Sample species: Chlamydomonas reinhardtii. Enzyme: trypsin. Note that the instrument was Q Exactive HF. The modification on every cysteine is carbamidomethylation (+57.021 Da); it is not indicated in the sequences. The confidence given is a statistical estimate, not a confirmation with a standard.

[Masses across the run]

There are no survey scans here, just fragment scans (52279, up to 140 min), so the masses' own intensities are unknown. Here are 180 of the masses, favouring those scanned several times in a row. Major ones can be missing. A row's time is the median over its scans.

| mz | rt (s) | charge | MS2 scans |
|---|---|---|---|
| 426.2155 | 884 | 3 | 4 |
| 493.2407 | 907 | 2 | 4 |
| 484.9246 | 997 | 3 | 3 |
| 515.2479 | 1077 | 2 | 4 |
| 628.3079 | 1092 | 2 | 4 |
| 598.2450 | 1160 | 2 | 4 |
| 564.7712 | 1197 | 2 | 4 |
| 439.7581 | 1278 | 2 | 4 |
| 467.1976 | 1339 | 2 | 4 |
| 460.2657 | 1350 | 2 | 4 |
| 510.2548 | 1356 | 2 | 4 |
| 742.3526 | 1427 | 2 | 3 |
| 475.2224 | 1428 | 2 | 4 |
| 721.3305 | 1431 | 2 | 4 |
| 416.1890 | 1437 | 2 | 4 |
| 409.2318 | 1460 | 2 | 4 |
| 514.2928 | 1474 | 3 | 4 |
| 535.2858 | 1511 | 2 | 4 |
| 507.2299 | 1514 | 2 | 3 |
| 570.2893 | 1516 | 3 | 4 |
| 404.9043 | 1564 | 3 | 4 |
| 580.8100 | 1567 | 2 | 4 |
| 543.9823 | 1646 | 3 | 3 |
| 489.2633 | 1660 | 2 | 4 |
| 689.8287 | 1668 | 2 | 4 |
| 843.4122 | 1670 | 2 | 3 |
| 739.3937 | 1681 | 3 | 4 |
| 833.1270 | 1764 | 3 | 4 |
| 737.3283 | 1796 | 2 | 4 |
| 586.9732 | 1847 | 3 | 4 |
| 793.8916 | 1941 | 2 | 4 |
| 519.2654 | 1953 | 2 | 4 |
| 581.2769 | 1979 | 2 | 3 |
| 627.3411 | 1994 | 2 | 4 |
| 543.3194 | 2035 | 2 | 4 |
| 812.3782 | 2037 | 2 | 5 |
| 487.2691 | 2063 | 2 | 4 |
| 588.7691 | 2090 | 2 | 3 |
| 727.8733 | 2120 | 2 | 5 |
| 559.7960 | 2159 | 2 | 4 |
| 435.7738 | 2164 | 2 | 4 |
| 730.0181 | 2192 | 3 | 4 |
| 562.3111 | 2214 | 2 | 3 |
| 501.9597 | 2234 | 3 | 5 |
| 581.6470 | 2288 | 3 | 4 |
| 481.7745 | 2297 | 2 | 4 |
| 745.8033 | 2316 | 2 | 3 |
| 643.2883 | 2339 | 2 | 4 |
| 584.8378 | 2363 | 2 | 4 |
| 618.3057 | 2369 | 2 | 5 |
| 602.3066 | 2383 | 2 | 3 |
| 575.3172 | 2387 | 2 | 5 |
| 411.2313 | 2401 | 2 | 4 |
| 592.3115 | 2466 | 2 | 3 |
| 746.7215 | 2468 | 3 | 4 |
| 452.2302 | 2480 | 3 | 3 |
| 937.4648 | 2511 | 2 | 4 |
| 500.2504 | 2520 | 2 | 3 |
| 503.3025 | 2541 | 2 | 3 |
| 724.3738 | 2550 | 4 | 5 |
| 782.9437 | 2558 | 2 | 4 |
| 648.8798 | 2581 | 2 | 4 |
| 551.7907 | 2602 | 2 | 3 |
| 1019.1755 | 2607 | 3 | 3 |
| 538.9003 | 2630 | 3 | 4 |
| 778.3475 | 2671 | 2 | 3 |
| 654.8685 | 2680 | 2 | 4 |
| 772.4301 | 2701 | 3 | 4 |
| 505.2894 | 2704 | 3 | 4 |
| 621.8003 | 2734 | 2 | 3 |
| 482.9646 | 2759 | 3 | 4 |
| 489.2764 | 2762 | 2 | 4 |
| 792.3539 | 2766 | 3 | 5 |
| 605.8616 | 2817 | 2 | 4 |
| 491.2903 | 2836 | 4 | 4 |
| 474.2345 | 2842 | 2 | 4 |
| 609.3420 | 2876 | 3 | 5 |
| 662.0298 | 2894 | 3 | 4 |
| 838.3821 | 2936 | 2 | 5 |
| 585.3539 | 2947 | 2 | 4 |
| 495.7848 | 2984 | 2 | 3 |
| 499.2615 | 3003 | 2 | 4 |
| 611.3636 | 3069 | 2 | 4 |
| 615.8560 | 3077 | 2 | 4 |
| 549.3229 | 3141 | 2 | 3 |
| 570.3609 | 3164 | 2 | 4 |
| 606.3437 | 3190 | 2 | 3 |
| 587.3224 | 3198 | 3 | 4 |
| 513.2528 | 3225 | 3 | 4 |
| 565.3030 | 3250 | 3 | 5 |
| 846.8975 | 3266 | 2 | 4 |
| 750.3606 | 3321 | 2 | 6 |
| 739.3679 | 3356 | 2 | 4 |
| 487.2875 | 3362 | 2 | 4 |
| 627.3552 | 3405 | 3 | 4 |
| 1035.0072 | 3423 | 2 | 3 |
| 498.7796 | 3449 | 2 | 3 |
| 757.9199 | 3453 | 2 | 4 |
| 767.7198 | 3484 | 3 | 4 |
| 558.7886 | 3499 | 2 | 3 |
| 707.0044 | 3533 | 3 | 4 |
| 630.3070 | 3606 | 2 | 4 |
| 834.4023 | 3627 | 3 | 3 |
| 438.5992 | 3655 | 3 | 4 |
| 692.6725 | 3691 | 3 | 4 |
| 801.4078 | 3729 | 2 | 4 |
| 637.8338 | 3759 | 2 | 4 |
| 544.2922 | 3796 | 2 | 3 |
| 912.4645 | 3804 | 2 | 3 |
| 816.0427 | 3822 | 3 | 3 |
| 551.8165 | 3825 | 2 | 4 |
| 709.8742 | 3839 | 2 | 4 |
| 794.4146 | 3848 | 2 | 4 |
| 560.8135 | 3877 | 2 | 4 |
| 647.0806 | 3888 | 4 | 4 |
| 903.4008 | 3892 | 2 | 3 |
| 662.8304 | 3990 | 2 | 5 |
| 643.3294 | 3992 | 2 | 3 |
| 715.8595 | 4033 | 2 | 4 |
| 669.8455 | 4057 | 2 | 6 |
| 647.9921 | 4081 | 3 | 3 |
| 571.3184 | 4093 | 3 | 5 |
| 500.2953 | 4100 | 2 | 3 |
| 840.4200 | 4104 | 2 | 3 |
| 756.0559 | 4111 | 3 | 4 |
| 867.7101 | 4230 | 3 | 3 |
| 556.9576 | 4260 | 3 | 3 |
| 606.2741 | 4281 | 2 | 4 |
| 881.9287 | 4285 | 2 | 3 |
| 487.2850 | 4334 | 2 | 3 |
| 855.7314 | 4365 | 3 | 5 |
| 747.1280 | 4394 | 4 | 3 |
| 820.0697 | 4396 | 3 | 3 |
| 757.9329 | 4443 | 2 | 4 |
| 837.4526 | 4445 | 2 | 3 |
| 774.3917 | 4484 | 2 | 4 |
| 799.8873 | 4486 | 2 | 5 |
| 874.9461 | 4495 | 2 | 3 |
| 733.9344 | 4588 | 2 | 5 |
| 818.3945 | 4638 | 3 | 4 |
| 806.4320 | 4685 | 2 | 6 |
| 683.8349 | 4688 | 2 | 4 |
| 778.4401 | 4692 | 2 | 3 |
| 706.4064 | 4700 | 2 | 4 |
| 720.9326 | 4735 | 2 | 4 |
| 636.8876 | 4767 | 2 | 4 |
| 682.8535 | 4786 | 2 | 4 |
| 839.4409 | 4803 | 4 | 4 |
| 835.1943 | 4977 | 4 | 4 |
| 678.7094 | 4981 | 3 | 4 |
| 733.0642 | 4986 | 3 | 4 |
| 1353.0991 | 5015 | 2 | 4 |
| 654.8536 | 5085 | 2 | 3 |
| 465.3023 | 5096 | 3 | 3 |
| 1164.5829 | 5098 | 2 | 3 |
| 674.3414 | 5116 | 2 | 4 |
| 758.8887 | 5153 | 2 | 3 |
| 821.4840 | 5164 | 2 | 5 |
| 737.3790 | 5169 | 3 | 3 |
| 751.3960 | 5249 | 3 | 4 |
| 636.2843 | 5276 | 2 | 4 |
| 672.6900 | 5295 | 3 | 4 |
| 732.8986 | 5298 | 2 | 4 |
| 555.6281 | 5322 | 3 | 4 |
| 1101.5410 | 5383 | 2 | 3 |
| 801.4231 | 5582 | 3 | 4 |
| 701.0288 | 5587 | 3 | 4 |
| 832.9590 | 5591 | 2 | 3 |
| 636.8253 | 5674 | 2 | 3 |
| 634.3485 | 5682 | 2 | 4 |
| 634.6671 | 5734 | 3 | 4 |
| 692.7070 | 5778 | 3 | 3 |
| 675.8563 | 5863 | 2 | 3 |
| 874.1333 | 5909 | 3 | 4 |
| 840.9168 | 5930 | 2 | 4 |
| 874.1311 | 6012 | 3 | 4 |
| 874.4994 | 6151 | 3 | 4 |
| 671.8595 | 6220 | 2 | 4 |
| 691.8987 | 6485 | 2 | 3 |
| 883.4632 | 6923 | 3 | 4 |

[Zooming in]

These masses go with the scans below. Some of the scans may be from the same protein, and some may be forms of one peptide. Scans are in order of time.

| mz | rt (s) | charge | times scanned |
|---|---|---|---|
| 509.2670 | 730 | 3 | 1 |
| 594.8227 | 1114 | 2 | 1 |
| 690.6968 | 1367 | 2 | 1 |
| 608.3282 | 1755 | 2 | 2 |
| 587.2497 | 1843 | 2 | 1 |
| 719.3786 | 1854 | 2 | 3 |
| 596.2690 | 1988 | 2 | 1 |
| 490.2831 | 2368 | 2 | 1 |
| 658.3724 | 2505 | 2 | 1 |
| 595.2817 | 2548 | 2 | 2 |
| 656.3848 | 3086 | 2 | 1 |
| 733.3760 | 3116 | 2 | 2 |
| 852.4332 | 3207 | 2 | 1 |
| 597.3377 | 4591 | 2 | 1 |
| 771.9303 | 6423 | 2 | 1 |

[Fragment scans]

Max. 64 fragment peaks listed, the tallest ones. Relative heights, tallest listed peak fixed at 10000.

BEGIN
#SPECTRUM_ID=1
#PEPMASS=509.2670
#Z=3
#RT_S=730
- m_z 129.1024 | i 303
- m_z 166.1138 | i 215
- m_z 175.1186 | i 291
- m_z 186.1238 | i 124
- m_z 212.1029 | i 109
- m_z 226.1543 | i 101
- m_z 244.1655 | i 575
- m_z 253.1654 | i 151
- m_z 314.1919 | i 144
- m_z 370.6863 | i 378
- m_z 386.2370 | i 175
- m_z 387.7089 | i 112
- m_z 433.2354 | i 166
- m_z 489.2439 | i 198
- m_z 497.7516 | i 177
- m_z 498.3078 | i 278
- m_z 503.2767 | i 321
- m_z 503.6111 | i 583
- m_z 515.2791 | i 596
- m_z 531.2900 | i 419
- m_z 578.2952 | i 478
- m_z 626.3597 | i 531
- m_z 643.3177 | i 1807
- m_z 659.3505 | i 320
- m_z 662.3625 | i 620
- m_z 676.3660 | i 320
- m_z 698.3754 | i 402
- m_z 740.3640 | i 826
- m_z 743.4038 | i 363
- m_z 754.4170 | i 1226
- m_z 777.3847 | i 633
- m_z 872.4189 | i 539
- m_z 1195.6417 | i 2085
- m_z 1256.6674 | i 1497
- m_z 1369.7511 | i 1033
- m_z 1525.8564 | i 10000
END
Peak assignments:
ion	m/z
y2	244.1655
y4	386.2370
y5	515.2791
y7	743.4038
y8	872.4189
b2	212.1029
y1-18	129.1024
y2-18	226.1543
b10-17^2	497.7516
Peptide: NPSAGKVEVEEAAPK (probable)

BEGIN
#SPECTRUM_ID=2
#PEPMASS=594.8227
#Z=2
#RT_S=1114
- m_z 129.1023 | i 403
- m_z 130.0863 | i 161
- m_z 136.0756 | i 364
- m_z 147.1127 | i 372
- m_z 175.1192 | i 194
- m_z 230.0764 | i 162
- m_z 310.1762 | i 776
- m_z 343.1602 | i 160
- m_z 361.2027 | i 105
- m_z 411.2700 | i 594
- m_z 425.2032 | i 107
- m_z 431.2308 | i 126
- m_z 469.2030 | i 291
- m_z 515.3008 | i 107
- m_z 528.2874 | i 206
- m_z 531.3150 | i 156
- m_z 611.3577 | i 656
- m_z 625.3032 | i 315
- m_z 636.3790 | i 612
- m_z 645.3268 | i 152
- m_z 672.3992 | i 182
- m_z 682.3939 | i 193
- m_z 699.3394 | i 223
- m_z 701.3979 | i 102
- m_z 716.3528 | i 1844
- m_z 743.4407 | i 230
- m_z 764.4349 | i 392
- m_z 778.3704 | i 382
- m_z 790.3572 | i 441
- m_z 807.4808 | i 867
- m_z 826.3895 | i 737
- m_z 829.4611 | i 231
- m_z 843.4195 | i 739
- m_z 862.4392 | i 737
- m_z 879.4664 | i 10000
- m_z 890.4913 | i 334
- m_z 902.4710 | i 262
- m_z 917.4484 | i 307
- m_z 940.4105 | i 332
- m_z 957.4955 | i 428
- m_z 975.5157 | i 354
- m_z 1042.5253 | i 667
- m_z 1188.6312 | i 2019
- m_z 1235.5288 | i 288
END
Peak assignments:
ion	m/z
y1	147.1127
y2	310.1762
y3	425.2032
y6	778.3704
b3	411.2700
b5	636.3790
b6	764.4349
b7	879.4664
b8	1042.5253
y1-18	129.1023
y1-17	130.0863
y7-17	917.4484
b7-17	862.4392
b7-18^2	431.2308
precursor	1188.6312
int(PQQD)	469.2030
imm Y	136.0756
Peptide: [Formyl]-IIRPQQDYK (probable)

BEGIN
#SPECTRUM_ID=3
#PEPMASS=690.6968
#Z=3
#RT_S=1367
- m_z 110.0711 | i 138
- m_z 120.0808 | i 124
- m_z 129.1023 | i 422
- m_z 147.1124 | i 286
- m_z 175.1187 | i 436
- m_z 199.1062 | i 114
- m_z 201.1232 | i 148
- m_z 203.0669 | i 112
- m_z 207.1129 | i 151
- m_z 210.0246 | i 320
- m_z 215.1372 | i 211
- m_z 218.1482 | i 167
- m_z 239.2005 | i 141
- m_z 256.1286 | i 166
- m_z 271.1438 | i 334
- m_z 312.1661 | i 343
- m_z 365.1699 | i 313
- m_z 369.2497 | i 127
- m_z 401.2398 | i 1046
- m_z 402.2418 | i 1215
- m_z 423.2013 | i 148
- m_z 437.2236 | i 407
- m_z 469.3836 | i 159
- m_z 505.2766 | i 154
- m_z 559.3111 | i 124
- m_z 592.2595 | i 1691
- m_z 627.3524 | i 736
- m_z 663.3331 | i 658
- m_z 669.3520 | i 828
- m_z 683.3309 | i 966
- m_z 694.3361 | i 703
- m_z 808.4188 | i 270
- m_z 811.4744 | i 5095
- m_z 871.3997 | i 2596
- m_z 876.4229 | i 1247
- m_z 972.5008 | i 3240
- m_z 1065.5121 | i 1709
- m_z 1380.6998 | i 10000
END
Peak assignments:
ion	m/z
y1	175.1187
y6	592.2595
y7^2	365.1699
y9	871.3997
b8^2	437.2236
b9	972.5008
int(IIAA)	369.2497
imm H	110.0711
Peptide: TRTQTLDGVIIAAHGADSSR picked at isotope +1 (probable)

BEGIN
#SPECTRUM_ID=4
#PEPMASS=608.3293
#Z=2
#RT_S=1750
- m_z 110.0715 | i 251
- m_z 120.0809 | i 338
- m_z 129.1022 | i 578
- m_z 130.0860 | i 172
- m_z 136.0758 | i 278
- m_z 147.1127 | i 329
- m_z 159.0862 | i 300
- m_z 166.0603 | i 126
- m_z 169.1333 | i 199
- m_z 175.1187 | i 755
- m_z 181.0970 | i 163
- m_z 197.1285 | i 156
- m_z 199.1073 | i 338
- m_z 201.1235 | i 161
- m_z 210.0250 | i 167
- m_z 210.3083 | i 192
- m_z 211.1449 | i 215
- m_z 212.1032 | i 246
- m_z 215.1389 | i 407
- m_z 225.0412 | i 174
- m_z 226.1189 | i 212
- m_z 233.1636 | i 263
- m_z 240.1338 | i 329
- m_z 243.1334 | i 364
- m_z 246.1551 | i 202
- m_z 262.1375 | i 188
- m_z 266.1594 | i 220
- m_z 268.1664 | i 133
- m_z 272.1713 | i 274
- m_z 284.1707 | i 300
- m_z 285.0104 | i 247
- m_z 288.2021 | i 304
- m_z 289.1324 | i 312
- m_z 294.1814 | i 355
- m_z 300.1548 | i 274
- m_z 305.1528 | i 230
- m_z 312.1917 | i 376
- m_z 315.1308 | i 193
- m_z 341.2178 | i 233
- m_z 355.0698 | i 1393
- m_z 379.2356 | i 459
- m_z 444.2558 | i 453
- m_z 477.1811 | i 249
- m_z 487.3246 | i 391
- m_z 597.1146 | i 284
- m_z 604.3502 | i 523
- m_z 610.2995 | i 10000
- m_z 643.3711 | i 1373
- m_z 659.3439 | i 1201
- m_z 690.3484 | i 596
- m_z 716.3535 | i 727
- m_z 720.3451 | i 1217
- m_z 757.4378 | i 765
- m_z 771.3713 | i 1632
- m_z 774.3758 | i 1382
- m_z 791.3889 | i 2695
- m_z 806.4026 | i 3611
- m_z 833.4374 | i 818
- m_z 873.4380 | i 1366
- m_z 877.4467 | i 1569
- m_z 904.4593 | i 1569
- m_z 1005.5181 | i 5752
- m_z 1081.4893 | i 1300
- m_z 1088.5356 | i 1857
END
Peak assignments:
ion	m/z
y1	147.1127
y2	284.1707
y6	720.3451
y7	791.3889
y8	904.4593
y9	1005.5181
b2	211.1449
b3	312.1917
y1-18	129.1022
y1-17	130.0860
y2-18	266.1594
b3-18	294.1814
imm H	110.0715
imm Y	136.0758
Peptide: IPTIAAMAYHK (secure)

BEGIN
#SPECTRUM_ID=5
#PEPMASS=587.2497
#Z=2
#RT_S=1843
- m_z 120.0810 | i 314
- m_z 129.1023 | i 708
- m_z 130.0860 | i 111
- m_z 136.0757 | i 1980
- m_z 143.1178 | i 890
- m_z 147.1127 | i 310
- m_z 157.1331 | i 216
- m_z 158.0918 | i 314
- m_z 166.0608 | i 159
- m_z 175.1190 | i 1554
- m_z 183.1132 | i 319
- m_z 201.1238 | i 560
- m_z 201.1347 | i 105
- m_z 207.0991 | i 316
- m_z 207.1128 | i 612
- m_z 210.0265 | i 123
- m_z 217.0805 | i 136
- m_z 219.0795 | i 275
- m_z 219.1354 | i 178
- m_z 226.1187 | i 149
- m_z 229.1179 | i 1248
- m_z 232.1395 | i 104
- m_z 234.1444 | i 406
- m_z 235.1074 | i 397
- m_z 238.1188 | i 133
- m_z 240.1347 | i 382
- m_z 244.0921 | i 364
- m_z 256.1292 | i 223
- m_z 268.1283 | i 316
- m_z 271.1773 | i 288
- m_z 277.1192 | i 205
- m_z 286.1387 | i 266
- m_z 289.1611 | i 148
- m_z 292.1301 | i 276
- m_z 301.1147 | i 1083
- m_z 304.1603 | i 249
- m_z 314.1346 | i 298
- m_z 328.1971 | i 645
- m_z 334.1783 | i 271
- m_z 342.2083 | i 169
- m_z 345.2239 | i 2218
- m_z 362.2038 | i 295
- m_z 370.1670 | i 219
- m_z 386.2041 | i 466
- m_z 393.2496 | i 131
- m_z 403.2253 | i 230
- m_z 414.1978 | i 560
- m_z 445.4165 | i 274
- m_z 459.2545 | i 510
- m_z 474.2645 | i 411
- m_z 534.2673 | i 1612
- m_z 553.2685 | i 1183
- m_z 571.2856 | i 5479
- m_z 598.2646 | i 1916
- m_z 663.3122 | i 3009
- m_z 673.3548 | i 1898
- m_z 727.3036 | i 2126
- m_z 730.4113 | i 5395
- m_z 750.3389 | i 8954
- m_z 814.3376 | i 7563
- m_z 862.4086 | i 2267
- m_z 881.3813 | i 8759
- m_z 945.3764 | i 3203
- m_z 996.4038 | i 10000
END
Peak assignments:
ion	m/z
y1	175.1190
y2	304.1603
y4	598.2646
y5	727.3036
y6	814.3376
y7	945.3764
b2	229.1179
y1-17	158.0918
a2	201.1238
imm Y	136.0757
Peptide: LDMSEYMER (secure)

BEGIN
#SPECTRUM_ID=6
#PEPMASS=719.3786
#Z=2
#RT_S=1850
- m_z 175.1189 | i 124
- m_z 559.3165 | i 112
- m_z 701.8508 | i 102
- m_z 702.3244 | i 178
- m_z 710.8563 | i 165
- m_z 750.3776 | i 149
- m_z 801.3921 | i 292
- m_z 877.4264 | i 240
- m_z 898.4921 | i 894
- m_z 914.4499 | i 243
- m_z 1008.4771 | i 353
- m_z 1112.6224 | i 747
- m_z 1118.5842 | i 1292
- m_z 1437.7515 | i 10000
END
Peak assignments:
ion	m/z
y1	175.1189
y5	559.3165
y8	898.4921
y10	1118.5842
b8	1008.4771
precursor-17^2	710.8563
precursor	1437.7515
Peptide: YRGYPIEELAAR (probable)

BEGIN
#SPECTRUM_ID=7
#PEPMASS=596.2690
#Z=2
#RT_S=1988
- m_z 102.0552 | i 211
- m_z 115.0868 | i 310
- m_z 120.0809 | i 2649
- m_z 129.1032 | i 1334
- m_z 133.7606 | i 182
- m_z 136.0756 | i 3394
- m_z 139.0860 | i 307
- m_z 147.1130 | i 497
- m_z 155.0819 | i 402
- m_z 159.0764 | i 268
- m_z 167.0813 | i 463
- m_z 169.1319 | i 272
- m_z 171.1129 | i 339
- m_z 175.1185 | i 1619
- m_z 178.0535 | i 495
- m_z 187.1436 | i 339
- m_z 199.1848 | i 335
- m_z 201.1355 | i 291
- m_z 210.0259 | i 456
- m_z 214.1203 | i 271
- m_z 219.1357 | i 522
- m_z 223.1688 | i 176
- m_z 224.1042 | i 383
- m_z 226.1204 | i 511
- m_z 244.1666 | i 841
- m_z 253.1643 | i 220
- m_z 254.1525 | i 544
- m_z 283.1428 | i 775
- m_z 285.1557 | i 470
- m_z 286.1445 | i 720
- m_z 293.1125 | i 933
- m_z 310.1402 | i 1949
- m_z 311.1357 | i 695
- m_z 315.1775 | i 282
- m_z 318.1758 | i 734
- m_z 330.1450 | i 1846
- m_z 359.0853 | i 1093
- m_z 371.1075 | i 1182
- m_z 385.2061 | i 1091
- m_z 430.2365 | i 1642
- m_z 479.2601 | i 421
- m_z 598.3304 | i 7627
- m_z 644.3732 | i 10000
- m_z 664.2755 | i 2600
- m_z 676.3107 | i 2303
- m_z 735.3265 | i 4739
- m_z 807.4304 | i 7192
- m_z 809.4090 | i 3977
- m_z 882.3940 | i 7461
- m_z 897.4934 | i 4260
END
Peak assignments:
ion	m/z
y2	310.1402
b7	735.3265
b8	882.3940
y2-17	293.1125
b3-18	283.1428
imm E	102.0552
imm F	120.0809
imm Y	136.0756
Peptide: KGDSEFAFYQ (uncertain)

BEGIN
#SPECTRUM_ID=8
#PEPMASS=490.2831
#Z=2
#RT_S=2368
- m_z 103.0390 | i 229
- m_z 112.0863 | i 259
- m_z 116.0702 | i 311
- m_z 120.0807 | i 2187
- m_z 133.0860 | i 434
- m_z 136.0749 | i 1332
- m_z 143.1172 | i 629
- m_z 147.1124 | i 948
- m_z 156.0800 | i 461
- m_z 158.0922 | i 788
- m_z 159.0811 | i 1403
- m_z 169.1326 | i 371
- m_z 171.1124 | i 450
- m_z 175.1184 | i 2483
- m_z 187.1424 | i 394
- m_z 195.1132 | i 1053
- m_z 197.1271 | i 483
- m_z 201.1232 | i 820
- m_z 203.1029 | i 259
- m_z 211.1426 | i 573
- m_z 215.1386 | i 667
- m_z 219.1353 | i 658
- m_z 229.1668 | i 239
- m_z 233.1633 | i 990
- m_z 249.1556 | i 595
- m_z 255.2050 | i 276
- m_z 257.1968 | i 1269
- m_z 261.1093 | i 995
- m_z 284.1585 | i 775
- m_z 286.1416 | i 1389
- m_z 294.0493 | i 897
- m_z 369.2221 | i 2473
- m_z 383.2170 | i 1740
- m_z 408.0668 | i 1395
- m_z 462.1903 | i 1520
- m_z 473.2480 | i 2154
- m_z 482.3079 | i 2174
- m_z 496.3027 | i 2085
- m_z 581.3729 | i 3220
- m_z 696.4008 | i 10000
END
Peak assignments:
ion	m/z
y1	175.1184
y3	369.2221
y4	482.3079
y5	581.3729
y6	696.4008
b3	284.1585
y1-17	158.0922
int(AV-28)	143.1172
int(AV)	171.1124
int(PP)	195.1132
int(LP)	211.1426
imm R-17	112.0863
Peptide: [Acetyl]-AAVDVLPPR (secure)

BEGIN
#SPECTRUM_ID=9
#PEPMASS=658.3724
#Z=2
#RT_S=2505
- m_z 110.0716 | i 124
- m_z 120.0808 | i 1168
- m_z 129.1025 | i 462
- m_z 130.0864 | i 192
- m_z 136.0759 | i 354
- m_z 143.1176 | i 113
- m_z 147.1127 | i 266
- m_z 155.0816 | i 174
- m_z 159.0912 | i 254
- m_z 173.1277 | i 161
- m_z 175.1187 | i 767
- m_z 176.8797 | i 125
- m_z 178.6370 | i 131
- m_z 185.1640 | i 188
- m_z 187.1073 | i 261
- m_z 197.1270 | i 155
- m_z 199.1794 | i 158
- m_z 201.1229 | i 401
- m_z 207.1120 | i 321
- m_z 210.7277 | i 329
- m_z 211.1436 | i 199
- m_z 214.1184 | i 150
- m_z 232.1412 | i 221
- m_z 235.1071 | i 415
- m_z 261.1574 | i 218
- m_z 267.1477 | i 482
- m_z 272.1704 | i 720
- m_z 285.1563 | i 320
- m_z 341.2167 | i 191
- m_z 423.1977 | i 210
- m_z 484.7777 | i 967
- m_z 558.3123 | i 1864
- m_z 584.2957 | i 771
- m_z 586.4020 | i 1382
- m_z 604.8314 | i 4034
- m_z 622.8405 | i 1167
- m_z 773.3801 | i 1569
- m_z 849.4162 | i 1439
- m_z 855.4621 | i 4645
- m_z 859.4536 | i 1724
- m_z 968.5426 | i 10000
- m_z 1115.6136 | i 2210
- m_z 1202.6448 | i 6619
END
Peak assignments:
ion	m/z
y1	175.1187
y5	586.4020
y8	855.4621
y9	968.5426
y9^2	484.7777
y10	1115.6136
y10^2	558.3123
y11	1202.6448
b2	201.1229
a2	173.1277
int(SF-28)	207.1120
int(SF)	235.1071
int(FI)	261.1574
imm F	120.0808
Peptide: ISFID[Dehydrated]GDKGILR (uncertain); or ISFIDGD[Dehydrated]KGILR (uncertain)
The peaks do not settle the modification site.

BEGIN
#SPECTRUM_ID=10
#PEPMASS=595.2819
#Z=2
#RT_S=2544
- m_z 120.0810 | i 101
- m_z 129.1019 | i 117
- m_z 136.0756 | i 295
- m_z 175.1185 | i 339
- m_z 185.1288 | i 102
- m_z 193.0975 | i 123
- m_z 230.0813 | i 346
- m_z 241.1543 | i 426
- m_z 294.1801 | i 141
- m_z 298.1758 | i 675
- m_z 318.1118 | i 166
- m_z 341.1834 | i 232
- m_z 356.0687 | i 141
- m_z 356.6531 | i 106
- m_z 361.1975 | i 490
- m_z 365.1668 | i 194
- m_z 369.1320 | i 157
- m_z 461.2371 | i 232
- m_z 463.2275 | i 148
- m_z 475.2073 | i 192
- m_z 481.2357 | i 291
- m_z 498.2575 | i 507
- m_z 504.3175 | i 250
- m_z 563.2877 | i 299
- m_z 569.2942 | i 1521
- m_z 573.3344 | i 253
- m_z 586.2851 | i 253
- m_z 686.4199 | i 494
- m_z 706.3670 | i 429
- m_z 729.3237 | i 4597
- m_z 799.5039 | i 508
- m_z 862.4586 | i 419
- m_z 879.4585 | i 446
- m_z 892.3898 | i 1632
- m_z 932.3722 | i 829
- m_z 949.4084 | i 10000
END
Peak assignments:
ion	m/z
y1	175.1185
y2	361.1975
y3	498.2575
y4	569.2942
y5	729.3237
y5^2	365.1668
y6	892.3898
y7	949.4084
y7^2	475.2073
b2	241.1543
b3	298.1758
b4	461.2371
y5-17^2	356.6531
int(CAH)	369.1320
imm Y	136.0756
Peptide: [Formyl]-IVGYCAHWR (probable)

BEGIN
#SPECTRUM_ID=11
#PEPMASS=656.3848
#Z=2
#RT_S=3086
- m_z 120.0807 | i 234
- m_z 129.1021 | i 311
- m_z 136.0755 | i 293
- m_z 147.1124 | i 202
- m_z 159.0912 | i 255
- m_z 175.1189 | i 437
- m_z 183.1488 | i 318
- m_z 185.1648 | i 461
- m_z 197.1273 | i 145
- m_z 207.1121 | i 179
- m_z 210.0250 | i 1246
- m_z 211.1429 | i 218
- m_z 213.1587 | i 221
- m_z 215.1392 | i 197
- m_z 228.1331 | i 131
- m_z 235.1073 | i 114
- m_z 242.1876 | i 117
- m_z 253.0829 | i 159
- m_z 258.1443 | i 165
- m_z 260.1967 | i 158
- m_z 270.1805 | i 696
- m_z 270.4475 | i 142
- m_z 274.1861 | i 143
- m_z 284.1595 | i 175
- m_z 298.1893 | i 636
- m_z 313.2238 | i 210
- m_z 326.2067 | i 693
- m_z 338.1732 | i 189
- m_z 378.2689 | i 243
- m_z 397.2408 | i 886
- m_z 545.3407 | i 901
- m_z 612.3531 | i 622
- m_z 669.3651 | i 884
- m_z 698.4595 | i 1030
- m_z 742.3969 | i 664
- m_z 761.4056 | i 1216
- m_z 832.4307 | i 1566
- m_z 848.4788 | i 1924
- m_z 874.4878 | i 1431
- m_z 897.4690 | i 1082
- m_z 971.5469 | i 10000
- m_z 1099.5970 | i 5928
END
Peak assignments:
ion	m/z
y1	175.1189
y2	274.1861
y5	545.3407
y7	761.4056
y8	874.4878
y9	971.5469
y11	1099.5970
b2	213.1587
b3	270.1805
a2	185.1648
a3	242.1876
int(PL-28)	183.1488
int(LT-18)	197.1273
int(PL)	211.1429
int(LT)	215.1392
int(VGA)	228.1331
int(SAV)	258.1443
Peptide: LVGAPLTDLSAVR (secure)

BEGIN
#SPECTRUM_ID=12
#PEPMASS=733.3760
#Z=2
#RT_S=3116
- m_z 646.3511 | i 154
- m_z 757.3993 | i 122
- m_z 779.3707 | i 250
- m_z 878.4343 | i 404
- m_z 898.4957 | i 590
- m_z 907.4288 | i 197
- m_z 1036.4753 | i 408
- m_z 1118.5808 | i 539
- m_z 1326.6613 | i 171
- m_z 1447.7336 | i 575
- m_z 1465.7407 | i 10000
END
Peak assignments:
ion	m/z
y8	898.4957
y10	1118.5808
b7	907.4288
b8	1036.4753
precursor	1465.7407
Peptide: [Formyl]-YRGYPIEELAAR (outside chance)

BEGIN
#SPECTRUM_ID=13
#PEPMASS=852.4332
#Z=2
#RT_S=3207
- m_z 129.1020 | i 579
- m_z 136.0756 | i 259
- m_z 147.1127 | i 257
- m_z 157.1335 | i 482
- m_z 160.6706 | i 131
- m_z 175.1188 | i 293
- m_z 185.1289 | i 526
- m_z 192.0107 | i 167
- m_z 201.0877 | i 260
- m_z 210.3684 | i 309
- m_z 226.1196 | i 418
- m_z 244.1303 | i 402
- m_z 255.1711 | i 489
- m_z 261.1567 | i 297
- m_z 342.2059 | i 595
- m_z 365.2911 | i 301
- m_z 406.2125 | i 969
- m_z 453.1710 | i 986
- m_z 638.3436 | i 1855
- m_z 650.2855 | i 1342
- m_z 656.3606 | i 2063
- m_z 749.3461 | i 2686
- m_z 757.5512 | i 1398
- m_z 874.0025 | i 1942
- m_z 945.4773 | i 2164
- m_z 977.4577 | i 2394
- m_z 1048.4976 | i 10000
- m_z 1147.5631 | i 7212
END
Peak assignments:
ion	m/z
y1	147.1127
y3	406.2125
y5	650.2855
y6	749.3461
y8	977.4577
y9	1048.4976
y10	1147.5631
y11^2	638.3436
b2	185.1289
b6	656.3606
y1-18	129.1020
a2	157.1335
int(AE)	201.0877
int(DK)	244.1303
Peptide: ALEDKVAEVVEDCVK (secure)

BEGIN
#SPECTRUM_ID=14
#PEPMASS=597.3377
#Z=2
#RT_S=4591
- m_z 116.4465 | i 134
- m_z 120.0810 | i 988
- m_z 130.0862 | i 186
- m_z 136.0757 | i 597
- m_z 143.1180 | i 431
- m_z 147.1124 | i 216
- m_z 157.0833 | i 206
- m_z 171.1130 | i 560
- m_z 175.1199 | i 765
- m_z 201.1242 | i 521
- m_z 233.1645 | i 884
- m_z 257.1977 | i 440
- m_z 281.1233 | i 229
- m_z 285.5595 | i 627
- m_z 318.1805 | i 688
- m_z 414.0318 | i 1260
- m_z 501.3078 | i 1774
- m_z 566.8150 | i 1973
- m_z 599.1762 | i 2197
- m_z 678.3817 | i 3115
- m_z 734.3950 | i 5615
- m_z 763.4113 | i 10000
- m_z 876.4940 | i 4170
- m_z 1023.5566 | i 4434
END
Peak assignments:
ion	m/z
y1	175.1199
y5	501.3078
y7	763.4113
y8	876.4940
y9	1023.5566
b2	171.1130
b3	318.1805
a2	143.1180
imm F	120.0810
Peptide: VAFIDFGIVGR (secure)

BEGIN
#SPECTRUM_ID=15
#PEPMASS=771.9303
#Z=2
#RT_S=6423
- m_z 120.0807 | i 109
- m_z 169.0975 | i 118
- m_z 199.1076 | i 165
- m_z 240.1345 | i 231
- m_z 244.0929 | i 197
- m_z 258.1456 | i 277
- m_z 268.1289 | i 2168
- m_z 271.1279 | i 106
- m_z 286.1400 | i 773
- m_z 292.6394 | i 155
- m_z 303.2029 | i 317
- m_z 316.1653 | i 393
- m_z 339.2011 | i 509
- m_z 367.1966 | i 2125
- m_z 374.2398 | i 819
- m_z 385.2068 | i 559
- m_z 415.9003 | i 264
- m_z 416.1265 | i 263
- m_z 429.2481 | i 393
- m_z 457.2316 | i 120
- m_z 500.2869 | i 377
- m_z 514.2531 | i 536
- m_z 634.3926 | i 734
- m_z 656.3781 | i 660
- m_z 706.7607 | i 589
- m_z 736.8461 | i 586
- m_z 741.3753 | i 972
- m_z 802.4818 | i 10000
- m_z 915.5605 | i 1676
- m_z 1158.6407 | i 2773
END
Peak assignments:
ion	m/z
y3	303.2029
y4	374.2398
y6	634.3926
y8	802.4818
y9	915.5605
y11	1158.6407
b2	199.1076
b3	286.1400
b4	385.2068
b5	514.2531
b7	741.3753
b3-18	268.1289
b4-18	367.1966
a3	258.1456
int(PA)	169.0975
int(EN)	244.0929
int(PAF)	316.1653
int(IPAF)	429.2481
int(PAFIA)	500.2869
imm F	120.0807
Peptide: [Formyl]-IGSVENIPAFIAGVK (probable)

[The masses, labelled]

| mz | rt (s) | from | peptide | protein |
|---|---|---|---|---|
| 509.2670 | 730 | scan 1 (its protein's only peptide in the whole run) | NPSAGKVEVEEAAPK | Uncharacterized protein (A0A2K3D9T6) (rests on one peptide) |
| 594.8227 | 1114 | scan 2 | [Formyl]-IIRPQQDYK | Citrate synthase (A0A2K3DVJ7) |
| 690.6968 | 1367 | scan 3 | TRTQTLDGVIIAAHGADSSR picked at isotope +1 | Uncharacterized protein (A8IW44) |
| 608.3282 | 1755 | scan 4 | IPTIAAMAYHK | Citrate synthase (A0A2K3DVJ7) |
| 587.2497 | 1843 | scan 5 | LDMSEYMER | Clp R domain-containing protein (A0A2K3DC78) |
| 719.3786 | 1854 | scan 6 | YRGYPIEELAAR | Citrate synthase (A0A2K3DVJ7) |
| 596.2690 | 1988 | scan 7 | KGDSEFAFYQ (uncertain) | 26S proteasome regulatory subunit 6B homolog (A0A2K3DCQ1), if the peptide is right |
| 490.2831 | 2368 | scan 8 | [Acetyl]-AAVDVLPPR | 26S proteasome regulatory subunit 6B homolog (A0A2K3DCQ1) |
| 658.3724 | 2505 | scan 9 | ISFID[Dehydrated]GDKGILR (site uncertain) | Citrate synthase (A0A2K3DVJ7) |
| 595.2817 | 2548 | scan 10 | [Formyl]-IVGYCAHWR | Citrate synthase (A0A2K3DVJ7) |
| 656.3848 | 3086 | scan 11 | LVGAPLTDLSAVR | Protein kinase domain-containing protein (A0A2K3DFD9) |
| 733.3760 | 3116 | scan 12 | [Formyl]-YRGYPIEELAAR (only a guess) | Citrate synthase (A0A2K3DVJ7), if the peptide is right |
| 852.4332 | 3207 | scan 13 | ALEDKVAEVVEDCVK | Pyruvate dehydrogenase E1 component subunit alpha (A0A2K3E272) |
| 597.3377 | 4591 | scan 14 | VAFIDFGIVGR | Protein kinase domain-containing protein (A0A2K3DFD9) |
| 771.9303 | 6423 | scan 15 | [Formyl]-IGSVENIPAFIAGVK | Citrate synthase (A0A2K3DVJ7) |

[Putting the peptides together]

- Scans 2, 4, 6, 9, 10 and 15: 6 peptides of Citrate synthase (CHLRE_03g149100v5, A0A2K3DVJ7). These scans cover residues 92-115, 211-221, 321-335, 429-437 and 447-455 of its 495 residues. Scan 12 may belong here too.
- Scans 11 and 14: 2 peptides of Protein kinase domain-containing protein (CHLRE_09g407801v5, A0A2K3DFD9). These scans cover residues 242-254 and 301-311 of its 471 residues.